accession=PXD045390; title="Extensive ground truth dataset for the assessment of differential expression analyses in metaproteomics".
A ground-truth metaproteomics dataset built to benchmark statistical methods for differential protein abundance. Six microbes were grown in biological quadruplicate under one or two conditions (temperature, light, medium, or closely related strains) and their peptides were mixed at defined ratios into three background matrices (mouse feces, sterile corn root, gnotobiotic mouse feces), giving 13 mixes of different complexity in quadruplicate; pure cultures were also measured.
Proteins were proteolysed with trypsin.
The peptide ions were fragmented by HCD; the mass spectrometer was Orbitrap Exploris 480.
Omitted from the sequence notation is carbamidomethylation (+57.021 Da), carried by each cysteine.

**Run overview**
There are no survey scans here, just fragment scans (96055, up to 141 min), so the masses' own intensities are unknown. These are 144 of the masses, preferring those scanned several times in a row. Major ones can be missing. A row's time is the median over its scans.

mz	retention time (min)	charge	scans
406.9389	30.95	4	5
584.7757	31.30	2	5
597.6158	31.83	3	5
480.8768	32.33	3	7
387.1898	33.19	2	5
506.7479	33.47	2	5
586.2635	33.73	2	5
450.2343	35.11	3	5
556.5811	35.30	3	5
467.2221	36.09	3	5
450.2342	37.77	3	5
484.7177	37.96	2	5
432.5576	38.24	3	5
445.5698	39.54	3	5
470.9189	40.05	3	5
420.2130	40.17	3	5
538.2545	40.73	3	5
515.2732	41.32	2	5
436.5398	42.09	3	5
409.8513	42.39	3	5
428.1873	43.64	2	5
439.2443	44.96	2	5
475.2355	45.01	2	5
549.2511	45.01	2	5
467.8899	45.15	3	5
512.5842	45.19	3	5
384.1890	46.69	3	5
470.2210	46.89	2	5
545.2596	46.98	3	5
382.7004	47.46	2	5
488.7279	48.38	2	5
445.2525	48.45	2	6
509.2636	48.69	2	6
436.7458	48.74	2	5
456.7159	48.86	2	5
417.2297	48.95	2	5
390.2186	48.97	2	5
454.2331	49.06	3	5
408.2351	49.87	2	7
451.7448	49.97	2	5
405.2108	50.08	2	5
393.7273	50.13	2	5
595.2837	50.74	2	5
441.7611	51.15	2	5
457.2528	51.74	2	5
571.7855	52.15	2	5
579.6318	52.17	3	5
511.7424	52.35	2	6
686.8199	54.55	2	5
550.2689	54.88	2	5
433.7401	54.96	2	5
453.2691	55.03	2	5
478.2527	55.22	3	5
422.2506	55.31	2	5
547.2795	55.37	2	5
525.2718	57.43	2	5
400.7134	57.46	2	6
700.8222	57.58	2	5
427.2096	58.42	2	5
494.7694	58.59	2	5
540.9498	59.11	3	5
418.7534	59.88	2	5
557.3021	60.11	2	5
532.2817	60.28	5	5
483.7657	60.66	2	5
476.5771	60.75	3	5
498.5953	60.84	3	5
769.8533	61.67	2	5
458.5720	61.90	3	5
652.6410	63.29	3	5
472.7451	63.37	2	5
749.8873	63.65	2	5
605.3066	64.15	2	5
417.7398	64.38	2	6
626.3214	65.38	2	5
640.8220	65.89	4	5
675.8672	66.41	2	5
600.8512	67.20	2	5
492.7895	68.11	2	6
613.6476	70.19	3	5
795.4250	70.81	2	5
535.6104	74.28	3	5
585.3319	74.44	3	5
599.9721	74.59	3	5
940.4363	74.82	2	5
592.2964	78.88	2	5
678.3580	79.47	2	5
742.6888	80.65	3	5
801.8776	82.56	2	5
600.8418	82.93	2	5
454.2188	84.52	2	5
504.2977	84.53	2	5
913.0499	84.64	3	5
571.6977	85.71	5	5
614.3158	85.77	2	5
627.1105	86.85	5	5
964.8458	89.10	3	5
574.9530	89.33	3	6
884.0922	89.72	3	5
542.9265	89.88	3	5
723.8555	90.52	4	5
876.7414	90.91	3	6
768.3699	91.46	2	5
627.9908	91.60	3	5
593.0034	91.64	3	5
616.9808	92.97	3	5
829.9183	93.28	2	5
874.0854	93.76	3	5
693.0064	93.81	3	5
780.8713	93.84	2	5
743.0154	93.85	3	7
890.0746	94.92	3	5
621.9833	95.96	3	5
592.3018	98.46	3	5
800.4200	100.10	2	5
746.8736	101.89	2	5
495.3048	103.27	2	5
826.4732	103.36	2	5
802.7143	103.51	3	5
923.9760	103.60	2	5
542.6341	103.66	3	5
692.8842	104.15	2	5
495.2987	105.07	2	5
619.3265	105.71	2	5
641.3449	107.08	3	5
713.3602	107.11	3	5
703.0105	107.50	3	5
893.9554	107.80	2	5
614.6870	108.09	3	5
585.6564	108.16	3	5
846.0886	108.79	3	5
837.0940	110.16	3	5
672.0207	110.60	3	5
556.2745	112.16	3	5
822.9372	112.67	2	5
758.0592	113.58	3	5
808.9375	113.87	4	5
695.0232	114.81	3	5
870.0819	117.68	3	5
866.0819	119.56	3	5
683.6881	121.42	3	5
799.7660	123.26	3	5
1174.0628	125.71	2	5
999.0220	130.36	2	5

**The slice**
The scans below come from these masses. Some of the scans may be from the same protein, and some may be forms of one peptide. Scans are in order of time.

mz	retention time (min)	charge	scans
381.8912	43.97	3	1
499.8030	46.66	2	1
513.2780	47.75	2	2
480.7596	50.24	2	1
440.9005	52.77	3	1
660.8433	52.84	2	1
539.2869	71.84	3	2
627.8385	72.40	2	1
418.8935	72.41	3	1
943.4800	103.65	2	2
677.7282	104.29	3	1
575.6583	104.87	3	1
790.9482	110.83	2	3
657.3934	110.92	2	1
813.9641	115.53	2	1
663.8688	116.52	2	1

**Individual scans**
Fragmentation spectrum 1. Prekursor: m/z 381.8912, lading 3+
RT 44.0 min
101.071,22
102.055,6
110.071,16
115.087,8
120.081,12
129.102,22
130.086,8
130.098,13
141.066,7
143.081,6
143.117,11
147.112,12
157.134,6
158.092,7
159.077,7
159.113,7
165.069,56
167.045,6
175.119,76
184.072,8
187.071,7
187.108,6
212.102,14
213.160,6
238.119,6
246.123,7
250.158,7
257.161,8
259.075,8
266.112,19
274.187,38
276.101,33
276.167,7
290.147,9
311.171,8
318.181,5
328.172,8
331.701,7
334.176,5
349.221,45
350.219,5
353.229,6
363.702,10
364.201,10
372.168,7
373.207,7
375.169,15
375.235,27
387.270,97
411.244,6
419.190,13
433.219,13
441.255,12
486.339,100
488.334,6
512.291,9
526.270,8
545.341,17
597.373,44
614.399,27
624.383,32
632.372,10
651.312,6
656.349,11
Match: RNGIASGIVTR (99%)
Annotated peaks: {"y1": 175.119, "y3": 375.235, "y5": 545.341, "b4": 441.255, "b7": 656.349, "y6": 632.372, "b5": 512.291, "b3": 328.172, "y1-NH3": 158.092, "y2": 276.167}

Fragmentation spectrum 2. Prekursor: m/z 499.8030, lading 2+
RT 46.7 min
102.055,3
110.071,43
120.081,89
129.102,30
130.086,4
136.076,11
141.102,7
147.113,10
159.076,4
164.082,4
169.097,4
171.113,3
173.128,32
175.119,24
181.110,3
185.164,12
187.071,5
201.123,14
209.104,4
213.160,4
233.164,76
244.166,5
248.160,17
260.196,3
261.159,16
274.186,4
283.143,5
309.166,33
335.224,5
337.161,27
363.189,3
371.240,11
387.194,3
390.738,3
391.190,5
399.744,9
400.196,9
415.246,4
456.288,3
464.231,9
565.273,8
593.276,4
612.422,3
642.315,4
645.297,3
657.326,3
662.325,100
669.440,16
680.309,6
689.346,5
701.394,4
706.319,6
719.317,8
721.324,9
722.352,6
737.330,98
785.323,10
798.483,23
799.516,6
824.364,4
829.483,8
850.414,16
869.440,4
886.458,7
Match: SLEGLKPVR (95%)
Annotated peaks: {"a2": 173.128, "y1": 175.119, "y7": 798.483, "y6": 669.440, "b2": 201.123, "y3": 371.240, "y7++": 399.744, "y6++": 335.224, "y2": 274.186, "y8++": 456.288, "y7-H2O++": 390.738, "immonium E": 102.055, "y5": 612.422}
Likely interfering peptide: FLGSETDTK/2 at m/z 499.25, with y1 147.113, y2 248.160, b2 261.159, y3 363.189, y4 464.231, y5 593.276, y6 680.309, y7 737.330, y8 850.414

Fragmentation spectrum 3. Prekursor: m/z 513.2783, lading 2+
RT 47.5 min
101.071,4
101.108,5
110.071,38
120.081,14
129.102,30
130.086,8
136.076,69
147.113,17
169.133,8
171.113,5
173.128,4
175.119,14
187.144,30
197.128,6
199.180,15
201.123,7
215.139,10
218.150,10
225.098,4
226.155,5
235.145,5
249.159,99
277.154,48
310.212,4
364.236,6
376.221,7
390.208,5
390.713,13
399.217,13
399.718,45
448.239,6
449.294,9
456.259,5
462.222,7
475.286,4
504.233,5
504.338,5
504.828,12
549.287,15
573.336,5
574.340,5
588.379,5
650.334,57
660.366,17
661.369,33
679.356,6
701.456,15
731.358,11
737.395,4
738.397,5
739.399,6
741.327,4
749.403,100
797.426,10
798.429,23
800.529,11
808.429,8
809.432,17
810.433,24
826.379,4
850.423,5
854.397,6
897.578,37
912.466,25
Match: LYVTTTEAK (99%)
Annotated peaks: {"y7": 749.403, "a2": 249.159, "immonium Y": 136.076, "y6": 650.334, "b2": 277.154, "y1-H2O": 129.102, "y8": 912.466, "y1": 147.113, "y5": 549.287, "y2": 218.150, "y1-NH3": 130.086, "b3": 376.221, "y2-NH3": 201.123, "y4": 448.239, "immonium K": 101.108}

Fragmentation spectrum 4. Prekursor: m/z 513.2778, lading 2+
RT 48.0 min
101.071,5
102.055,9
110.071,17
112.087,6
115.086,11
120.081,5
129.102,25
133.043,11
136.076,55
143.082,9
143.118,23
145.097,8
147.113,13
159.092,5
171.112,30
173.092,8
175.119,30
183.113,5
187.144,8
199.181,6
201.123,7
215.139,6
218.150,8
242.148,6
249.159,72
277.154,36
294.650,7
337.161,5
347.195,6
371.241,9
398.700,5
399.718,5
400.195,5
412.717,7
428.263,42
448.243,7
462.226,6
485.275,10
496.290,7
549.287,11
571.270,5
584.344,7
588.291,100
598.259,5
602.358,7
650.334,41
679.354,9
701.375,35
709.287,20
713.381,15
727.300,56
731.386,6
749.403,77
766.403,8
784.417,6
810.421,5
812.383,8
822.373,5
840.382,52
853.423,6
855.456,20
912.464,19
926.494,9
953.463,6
Same precursor as scan 3 and at about the same time. The peaks in common include that scan's b2, y1, y2, y4, y5, y6, y7 and y8.
Match: LYVTTTEAK (99%)
Annotated peaks: {"y7": 749.403, "a2": 249.159, "immonium Y": 136.076, "y6": 650.334, "b2": 277.154, "y1-H2O": 129.102, "y8": 912.464, "y1": 147.113, "y5": 549.287, "immonium E": 102.055, "y2": 218.150, "y4": 448.243, "y2-NH3": 201.123, "y3": 347.195, "y7-H2O": 731.386}
Likely interfering peptide: AAGHSSSEIICGPVR/3 at m/z 514.26, with b2 143.082, y1 175.119, b4 337.161, y3 371.241, y4 428.263, y5 588.291, b7 598.259, y6 701.375, b8 727.300, b9 840.382, b10 953.463

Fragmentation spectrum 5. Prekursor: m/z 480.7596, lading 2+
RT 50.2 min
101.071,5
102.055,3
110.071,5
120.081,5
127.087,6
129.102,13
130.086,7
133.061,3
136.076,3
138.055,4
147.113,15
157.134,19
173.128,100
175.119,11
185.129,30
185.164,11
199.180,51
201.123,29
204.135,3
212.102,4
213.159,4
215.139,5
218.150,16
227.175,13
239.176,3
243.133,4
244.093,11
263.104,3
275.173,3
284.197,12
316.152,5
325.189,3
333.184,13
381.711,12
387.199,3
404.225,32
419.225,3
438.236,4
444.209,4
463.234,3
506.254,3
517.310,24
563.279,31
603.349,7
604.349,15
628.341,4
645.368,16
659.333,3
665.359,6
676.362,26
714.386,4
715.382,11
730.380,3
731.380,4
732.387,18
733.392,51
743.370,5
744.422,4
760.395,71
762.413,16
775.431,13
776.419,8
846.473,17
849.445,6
Match: SIDQIASAR (99%)
Annotated peaks: {"a2": 173.128, "y7": 760.395, "y4": 404.225, "b2": 201.123, "y5": 517.310, "y6": 645.368, "y1": 175.119, "b3": 316.152, "immonium Q": 101.071, "y7-NH3": 743.370, "b4": 444.209, "y4-NH3": 387.199}

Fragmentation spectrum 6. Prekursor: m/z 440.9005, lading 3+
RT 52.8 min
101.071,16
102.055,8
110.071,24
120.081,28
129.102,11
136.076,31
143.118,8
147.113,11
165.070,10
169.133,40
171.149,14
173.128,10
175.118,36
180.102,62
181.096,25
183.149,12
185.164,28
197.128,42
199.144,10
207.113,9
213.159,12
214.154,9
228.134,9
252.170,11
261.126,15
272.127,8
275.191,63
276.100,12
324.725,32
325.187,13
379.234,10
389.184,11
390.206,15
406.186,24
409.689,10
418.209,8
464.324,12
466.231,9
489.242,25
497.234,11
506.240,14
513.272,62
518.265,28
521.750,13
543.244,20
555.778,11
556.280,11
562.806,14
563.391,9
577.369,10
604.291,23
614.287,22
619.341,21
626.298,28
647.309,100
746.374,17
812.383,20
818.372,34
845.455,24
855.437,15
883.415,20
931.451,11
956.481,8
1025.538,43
Match: LPVQAWHAQDR (99%)
Annotated peaks: {"y1": 175.118, "y5": 626.298, "y4": 489.242, "immonium H": 110.071, "y10++": 604.291, "y7": 883.415, "y6": 812.383, "immonium Q": 101.071, "y8++": 506.240, "a2": 183.149, "y9++ isotope": 556.280, "y9++": 555.778, "y8-H2O++": 497.234, "y3": 418.209}
Likely interfering peptide: IM[Oxidation]QLGFAHACR/3 at m/z 440.55, with b2 261.126, b3 389.184, y3 406.186, y4 543.244, y7 818.372, y8 931.451

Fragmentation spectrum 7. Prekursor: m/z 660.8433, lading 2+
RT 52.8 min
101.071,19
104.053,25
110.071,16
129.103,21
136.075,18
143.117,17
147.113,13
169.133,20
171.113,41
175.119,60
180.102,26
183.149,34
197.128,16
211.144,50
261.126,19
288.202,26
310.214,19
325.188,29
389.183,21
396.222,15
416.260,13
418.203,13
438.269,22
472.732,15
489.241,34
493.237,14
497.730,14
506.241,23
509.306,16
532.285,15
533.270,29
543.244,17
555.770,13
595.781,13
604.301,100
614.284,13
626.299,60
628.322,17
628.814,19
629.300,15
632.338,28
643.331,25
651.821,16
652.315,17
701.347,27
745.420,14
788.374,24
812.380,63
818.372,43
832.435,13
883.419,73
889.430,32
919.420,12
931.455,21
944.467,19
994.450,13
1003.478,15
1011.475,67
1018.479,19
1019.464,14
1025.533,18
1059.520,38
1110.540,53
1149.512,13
The same neutral mass as scan 6, in a different charge state and at about the same time. The peaks in common include scan 6's y3, y4, y5, y6, y7, y8++, y9++ and y10++.
Match: LPVQAWHAQDR (99%)
Annotated peaks: {"y10++": 604.301, "y7": 883.419, "y8": 1011.475, "y6": 812.380, "y1": 175.119, "y5": 626.299, "y9": 1110.540, "b2": 211.144, "a2": 183.149, "y4": 489.241, "int(PVQ)": 325.188, "y8++": 506.241, "b4": 438.269, "int(PV-CO)": 169.133, "b3": 310.214, "immonium Q": 101.071, "immonium H": 110.071, "b5": 509.306, "int(PV)": 197.128, "int(PVQA)": 396.222, "y8-NH3++": 497.730, "y10-NH3++": 595.781, "b7": 832.435, "y3": 418.203, "y8-NH3": 994.450, "y9++": 555.770}

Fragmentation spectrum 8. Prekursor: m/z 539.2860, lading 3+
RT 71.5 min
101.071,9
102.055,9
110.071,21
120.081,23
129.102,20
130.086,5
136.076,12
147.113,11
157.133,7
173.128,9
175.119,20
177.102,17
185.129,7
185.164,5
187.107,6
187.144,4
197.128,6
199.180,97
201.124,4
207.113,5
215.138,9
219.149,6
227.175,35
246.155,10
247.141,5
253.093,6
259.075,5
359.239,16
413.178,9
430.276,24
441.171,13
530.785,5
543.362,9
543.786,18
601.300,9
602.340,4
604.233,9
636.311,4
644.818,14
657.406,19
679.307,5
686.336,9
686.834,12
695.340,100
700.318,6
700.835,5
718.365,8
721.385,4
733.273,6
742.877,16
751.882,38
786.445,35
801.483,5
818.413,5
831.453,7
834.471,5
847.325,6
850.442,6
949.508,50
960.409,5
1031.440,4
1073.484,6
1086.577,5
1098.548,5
Match: ILTSDHYENLALAR (99%)
Annotated peaks: {"y12++": 695.340, "a2": 199.180, "y8": 949.508, "y13++": 751.882, "b2": 227.175, "y7": 786.445, "y4": 430.276, "immonium H": 110.071, "y1": 175.119, "y6": 657.406, "y9++": 543.786, "y3": 359.239, "y13-H2O++": 742.877, "y11++": 644.818, "int(TSDH)": 441.171, "y12-H2O++ isotope": 686.834, "immonium Y": 136.076, "y2": 246.155, "y10++": 601.300, "y12-H2O++": 686.336, "y5": 543.362, "int(LT)": 215.138, "immonium E": 102.055, "int(LA-CO)": 157.133, "int(LA)": 185.129, "int(DH)": 253.093, "int(LT-H2O)": 197.128, "b9": 1073.484, "int(LT-CO)": 187.144}

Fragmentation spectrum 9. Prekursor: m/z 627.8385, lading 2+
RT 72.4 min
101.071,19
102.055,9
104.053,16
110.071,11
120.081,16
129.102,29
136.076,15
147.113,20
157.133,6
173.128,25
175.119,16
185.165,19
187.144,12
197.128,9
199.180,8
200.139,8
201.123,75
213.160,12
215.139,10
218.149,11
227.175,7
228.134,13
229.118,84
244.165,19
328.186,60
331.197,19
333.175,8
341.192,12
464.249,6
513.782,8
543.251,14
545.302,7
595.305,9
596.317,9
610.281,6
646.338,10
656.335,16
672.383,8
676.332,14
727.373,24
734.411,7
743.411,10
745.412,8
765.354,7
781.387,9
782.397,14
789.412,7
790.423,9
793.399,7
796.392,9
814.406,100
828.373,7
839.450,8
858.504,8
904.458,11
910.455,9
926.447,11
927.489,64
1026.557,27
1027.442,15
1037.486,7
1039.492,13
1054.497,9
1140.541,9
Match: DIVISALSDHGK (99%)
Annotated peaks: {"y8": 814.406, "b2": 229.118, "a2": 201.123, "y9": 927.489, "b3": 328.186, "y1-H2O": 129.102, "y10": 1026.557, "y7": 727.373, "y1": 147.113, "int(IV-CO)": 185.165, "y6": 656.335, "y5": 543.251, "y3": 341.192, "int(IV)": 213.160, "immonium H": 110.071, "y8-H2O": 796.392, "y9-NH3": 910.455, "y10++": 513.782, "y9++": 464.249}

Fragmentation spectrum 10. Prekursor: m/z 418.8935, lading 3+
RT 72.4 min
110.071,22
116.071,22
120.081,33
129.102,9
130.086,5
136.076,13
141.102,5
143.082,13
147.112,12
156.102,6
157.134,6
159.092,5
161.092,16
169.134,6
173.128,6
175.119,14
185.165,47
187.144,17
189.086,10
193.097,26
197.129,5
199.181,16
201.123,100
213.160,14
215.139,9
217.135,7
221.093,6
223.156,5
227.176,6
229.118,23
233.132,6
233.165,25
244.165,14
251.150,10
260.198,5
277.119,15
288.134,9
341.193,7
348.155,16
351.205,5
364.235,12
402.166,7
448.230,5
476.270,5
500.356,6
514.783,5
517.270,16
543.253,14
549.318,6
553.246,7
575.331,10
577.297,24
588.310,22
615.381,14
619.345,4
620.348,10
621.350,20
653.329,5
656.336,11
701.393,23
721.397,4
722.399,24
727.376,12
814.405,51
Same neutral mass as scan 9, in a different charge state and at about the same time. The peaks in common include scan 9's b2, y1, y3, y5, y6, y7 and y8.
Match: DIVISALSDHGK (99%)
Annotated peaks: {"a2": 201.123, "y8": 814.405, "b2": 229.118, "immonium H": 110.071, "b10-H2O++": 517.270, "y5": 543.253, "y1": 147.112, "y7": 727.376, "y6": 656.336, "y1-H2O": 129.102, "y3": 341.193, "y1-NH3": 130.086}

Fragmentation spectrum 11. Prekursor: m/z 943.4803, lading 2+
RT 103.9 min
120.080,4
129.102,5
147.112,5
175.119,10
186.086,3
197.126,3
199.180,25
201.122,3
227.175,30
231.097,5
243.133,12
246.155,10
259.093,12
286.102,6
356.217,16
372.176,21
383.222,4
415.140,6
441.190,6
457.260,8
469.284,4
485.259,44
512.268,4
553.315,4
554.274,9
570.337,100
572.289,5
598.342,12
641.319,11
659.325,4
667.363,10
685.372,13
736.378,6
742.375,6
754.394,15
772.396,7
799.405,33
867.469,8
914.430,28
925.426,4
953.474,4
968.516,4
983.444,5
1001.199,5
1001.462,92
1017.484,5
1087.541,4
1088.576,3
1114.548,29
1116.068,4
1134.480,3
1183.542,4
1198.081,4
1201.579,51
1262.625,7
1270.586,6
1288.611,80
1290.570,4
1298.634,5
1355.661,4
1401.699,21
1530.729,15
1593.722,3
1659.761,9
Match: ILEELSSLSDGGDPNLAR (99%)
Annotated peaks: {"y5": 570.337, "y10": 1001.462, "y13": 1288.611, "b12": 1201.579, "b4": 485.259, "y8": 799.405, "b2": 227.175, "y11": 1114.548, "y9": 914.430, "a2": 199.180, "int(LEE)": 372.176, "y14": 1401.699, "b3": 356.217, "y15": 1530.729, "b7-H2O": 754.394, "b6": 685.372, "int(LE)": 243.133, "b5": 598.342, "int(EE)": 259.093, "b6-H2O": 667.363, "y1": 175.119, "y2": 246.155, "y16": 1659.761, "a4": 457.260, "b8-H2O": 867.469, "b7": 772.396, "y13-H2O": 1270.586, "y7": 742.375, "int(EE-CO)": 231.097, "y10-H2O": 983.444, "y5-NH3": 553.315, "b10": 1087.541, "int(LS)": 201.122}

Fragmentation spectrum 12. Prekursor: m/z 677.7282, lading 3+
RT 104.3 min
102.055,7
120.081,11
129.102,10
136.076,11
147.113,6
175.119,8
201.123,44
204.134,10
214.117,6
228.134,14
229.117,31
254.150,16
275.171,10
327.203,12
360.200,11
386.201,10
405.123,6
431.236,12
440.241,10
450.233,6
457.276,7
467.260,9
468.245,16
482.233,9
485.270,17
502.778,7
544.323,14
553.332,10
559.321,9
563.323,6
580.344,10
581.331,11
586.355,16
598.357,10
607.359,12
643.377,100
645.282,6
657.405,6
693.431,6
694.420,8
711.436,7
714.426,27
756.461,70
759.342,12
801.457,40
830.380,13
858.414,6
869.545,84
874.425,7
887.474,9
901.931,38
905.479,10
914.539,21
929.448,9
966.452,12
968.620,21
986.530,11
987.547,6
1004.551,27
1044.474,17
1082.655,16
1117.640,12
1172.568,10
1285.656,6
Match: LATHLAPGGSVILSGILAGQR (99%)
Annotated peaks: {"y8": 801.457, "y7": 714.426, "b11": 1004.551, "y9": 914.539, "y5": 544.323, "b6": 607.359, "y4": 431.236, "b12": 1117.640, "y3": 360.200, "b11-H2O": 986.530, "y12-H2O++": 598.357, "b10": 905.479, "b10-H2O": 887.474, "b12++": 559.321, "y1": 175.119, "b11++": 502.778, "y6": 657.405}
Likely interfering peptide: GTLNVLLGPTLAGK/2 at m/z 677.41, with y1 147.113, y2 204.134, y3 275.171, b4 386.201, b5 485.270, y6 586.355, y7 643.377, b7 711.436, y8 756.461, y9 869.545, y10 968.620, y11 1082.655

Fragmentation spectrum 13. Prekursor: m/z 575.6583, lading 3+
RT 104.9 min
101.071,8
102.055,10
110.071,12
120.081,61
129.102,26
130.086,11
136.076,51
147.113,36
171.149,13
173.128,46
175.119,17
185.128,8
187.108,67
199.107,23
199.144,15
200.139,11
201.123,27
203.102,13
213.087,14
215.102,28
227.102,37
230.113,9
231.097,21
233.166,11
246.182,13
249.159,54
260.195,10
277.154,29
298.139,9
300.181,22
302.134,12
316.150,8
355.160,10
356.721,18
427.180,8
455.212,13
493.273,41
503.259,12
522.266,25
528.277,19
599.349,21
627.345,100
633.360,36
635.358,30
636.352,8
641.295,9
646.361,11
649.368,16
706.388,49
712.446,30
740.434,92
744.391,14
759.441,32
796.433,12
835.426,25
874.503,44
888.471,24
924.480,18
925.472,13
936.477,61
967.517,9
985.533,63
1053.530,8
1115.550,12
Match: LEREVIPEIDWVVK (99%)
Annotated peaks: {"b5": 627.345, "b6": 740.434, "y8": 985.533, "y3++": 173.128, "y8++": 493.273, "y1": 147.113, "y6": 759.441, "y1-H2O": 129.102, "y7": 888.471, "y10++": 599.349, "b4": 528.277, "int(PEID)": 455.212, "y2": 246.182, "y5": 646.361, "y1-NH3": 130.086, "immonium E": 102.055, "int(PEIDW)": 641.295, "y8-H2O": 967.517}
Likely interfering peptide: DVTEALEAFR/2 at m/z 575.79, with y1 175.119, b2 215.102, b3 316.150, y4 522.266, y6 706.388, y8 936.477

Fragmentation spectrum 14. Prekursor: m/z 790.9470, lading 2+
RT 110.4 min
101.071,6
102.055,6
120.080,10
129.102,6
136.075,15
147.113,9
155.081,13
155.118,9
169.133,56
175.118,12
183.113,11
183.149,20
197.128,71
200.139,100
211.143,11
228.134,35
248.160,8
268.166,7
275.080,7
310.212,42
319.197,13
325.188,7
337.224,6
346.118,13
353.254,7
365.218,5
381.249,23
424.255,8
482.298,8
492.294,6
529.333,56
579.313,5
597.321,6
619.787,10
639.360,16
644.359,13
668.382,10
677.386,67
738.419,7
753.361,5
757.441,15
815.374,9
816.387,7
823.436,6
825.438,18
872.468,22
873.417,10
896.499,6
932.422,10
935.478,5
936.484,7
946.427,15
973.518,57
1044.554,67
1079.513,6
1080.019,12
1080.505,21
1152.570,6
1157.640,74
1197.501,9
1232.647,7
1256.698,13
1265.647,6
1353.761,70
Match: NIPVLATDIDPIATK (99%)
Annotated peaks: {"a2": 200.139, "y11": 1157.640, "int(PV)": 197.128, "y13": 1353.761, "y10": 1044.554, "y13++": 677.386, "y9": 973.518, "int(PV-CO)": 169.133, "y5": 529.333, "int(IPV)": 310.212, "b2": 228.134, "int(PVLA)": 381.249, "y8": 872.468, "int(IP-CO)": 183.149, "y7": 757.441, "y12": 1256.698, "y6": 644.359, "y3": 319.197, "int(IP)": 211.143, "y13-H2O++": 668.382, "y1": 147.113, "b4": 424.255, "y2": 248.160, "int(PVLAT)": 482.298, "b3": 325.188, "int(PVLATD)": 597.321, "y1-H2O": 129.102}

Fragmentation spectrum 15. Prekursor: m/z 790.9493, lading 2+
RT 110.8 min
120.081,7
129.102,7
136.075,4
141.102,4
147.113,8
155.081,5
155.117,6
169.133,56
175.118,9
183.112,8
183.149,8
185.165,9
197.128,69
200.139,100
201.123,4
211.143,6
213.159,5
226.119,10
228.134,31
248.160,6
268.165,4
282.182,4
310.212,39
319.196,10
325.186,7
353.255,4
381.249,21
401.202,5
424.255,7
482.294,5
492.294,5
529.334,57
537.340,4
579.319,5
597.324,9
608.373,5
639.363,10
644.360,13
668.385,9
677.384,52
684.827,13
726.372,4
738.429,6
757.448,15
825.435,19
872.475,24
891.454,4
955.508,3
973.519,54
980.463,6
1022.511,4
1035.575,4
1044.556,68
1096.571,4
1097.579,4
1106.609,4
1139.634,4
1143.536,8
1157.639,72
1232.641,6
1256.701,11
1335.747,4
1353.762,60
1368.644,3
Same precursor as scan 14 and at about the same time. The peaks in common include scan 14's y7, y8, y9, y10, y11, y12, y13 and y13++.
Match: NIPVLATDIDPIATK (99%)
Annotated peaks: {"a2": 200.139, "y11": 1157.639, "int(PV)": 197.128, "y10": 1044.556, "y13": 1353.762, "y5": 529.334, "int(PV-CO)": 169.133, "y9": 973.519, "y13++": 677.384, "int(IPV)": 310.212, "b2": 228.134, "y8": 872.475, "int(PVLA)": 381.249, "y7": 757.448, "y6": 644.360, "y12": 1256.701, "y3": 319.196, "int(PVLATD)": 597.324, "int(VL-CO)": 185.165, "y13-H2O++": 668.385, "y1": 147.113, "int(IP-CO)": 183.149, "b4": 424.255, "y1-H2O": 129.102, "b3": 325.186, "int(IP)": 211.143, "y2": 248.160, "y11++": 579.319, "int(LATD)": 401.202, "b6": 608.373, "int(PVLAT)": 482.294, "int(VL)": 213.159, "b5": 537.340, "y11-H2O": 1139.634, "y13-H2O": 1335.747, "int(PIA)": 282.182, "y9-H2O": 955.508}

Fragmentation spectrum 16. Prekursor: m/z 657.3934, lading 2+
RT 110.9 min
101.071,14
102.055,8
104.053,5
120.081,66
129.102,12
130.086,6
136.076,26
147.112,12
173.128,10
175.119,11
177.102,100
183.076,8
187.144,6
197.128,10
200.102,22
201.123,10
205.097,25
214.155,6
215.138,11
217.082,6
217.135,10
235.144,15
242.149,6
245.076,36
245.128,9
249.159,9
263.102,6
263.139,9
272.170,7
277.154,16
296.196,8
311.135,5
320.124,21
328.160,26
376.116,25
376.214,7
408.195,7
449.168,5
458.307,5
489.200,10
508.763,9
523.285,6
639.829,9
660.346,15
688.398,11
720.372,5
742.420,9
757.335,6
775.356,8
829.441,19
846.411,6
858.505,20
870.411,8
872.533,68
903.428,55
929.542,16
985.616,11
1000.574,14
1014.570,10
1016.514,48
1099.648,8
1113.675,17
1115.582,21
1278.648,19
Match: ITVAAGILTDLAR (90%)
Annotated peaks: {"y8": 858.505, "y9": 929.542, "y10": 1000.574, "y6": 688.398, "b2": 215.138, "y1": 175.119, "b2-H2O": 197.128, "b3-H2O": 296.196, "y11": 1099.648, "a2": 187.144}
Likely interfering peptide: GFDEMIYVLGADHGGYVK/3 at m/z 657.65, with y1 147.112, b2 205.097, b3 320.124, b4 449.168, y5 523.285, y6 660.346, y8 846.411, y9 903.428, y10 1016.514, y11 1115.582, y12 1278.648

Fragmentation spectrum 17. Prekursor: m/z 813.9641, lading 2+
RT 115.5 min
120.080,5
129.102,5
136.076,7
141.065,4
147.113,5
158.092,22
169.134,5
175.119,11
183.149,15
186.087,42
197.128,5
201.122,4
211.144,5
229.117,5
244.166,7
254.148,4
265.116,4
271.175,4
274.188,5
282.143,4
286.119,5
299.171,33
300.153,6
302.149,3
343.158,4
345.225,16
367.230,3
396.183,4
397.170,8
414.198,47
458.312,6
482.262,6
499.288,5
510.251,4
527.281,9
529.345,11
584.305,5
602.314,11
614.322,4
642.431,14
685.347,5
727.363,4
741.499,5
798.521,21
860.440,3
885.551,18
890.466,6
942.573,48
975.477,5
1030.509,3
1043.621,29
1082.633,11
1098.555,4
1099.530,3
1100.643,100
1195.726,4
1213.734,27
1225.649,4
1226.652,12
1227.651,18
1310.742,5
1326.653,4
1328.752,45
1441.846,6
Match: NALDLGTGSGVLAIAVR (99%)
Annotated peaks: {"y12": 1100.643, "y10": 942.573, "b4": 414.198, "y14": 1328.752, "b2": 186.087, "b3": 299.171, "y11": 1043.621, "y13": 1213.734, "a2": 158.092, "y8": 798.521, "y9": 885.551, "y3": 345.225, "y6": 642.431, "y1": 175.119, "y5": 529.345, "y12-H2O": 1082.633, "b5": 527.281, "b4-NH3": 397.170, "y4": 458.312, "y15": 1441.846, "b6": 584.305, "b7": 685.347, "y2": 274.188, "int(LD)": 229.117, "y7": 741.499, "a5": 499.288, "y14-H2O": 1310.742, "a3": 271.175, "y13-H2O": 1195.726, "b3-NH3": 282.143, "int(LD-CO)": 201.122, "b5-NH3": 510.251}

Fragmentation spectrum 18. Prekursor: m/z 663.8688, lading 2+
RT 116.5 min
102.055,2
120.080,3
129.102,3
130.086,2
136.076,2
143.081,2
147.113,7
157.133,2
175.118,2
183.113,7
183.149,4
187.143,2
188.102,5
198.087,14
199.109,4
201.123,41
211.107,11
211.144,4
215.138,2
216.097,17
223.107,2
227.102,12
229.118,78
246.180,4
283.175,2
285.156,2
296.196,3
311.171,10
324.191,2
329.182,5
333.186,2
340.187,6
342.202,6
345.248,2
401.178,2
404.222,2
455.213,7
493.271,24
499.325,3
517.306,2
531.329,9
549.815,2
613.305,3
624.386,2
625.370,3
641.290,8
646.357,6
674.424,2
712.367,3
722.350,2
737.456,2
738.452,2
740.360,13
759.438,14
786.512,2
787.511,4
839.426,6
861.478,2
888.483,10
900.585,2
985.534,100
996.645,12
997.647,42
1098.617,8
Compared with scan 13, this peptide measures about 398.23 Da lighter. The peaks in common include that scan's y1, y2, y5, y6, y7, y8 and y8++. Moved by the same mass: scan 13's b5 to 229.118 (b2 here), b6 to 342.202 (b3 here).
Match: EVIPEIDWVVK (99%)
Annotated peaks: {"y8": 985.534, "b2": 229.118, "a2": 201.123, "y8++": 493.271, "y6": 759.438, "int(PEIDWV)": 740.360, "int(PE)": 227.102, "b2-H2O": 211.107, "y7": 888.483, "y4": 531.329, "int(PEIDW)": 641.290, "y9": 1098.617, "y1": 147.113, "int(PEID)": 455.213, "y5": 646.357, "int(IPE)": 340.187, "b3": 342.202, "int(PE-CO)": 199.109, "int(IP-CO)": 183.149, "int(IP)": 211.144, "y2": 246.180, "y1-H2O": 129.102, "y3": 345.248, "y9++": 549.815, "y1-NH3": 130.086, "b3-H2O": 324.191, "a1": 102.055}

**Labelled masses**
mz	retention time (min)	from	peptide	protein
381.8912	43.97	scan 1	RNGIASGIVTR	prmA
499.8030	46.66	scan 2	SLEGLKPVR	prmA
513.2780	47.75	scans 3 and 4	LYVTTTEAK	prmA
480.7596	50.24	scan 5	SIDQIASAR	gdhB
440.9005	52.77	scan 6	LPVQAWHAQDR	gdhB
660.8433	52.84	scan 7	LPVQAWHAQDR	gdhB
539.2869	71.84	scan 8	ILTSDHYENLALAR	gdhB
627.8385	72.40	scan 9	DIVISALSDHGK	gdhB
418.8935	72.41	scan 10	DIVISALSDHGK	gdhB
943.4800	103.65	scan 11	ILEELSSLSDGGDPNLAR	gdhB
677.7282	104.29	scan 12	LATHLAPGGSVILSGILAGQR	prmA
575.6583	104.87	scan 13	LEREVIPEIDWVVK	prmA
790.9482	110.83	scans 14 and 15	NIPVLATDIDPIATK	prmA
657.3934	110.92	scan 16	ITVAAGILTDLAR	gdhB
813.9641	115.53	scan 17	NALDLGTGSGVLAIAVR	prmA
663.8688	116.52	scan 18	EVIPEIDWVVK	prmA

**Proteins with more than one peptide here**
- Scans 1, 2, 3, 4, 12, 13, 14, 15, 17 and 18: 8 peptides of Ribosomal protein L11 methyltransferase (prmA, Q1ME53, Rhizobium johnstonii). These scans cover residues 6-14, 76-98, 154-170, 174-188, 196-206 and 241-261 of its 292 residues.
- Scans 5, 6, 7, 8, 9, 10, 11 and 16: 6 peptides of Arginine inducible NAD-dependent glutamate dehydrogenase (gdhB, Q1MA37, Rhizobium johnstonii). These scans cover residues 1504-1526, 1528-1539, 1542-1552 and 1558-1588 of its 1592 residues.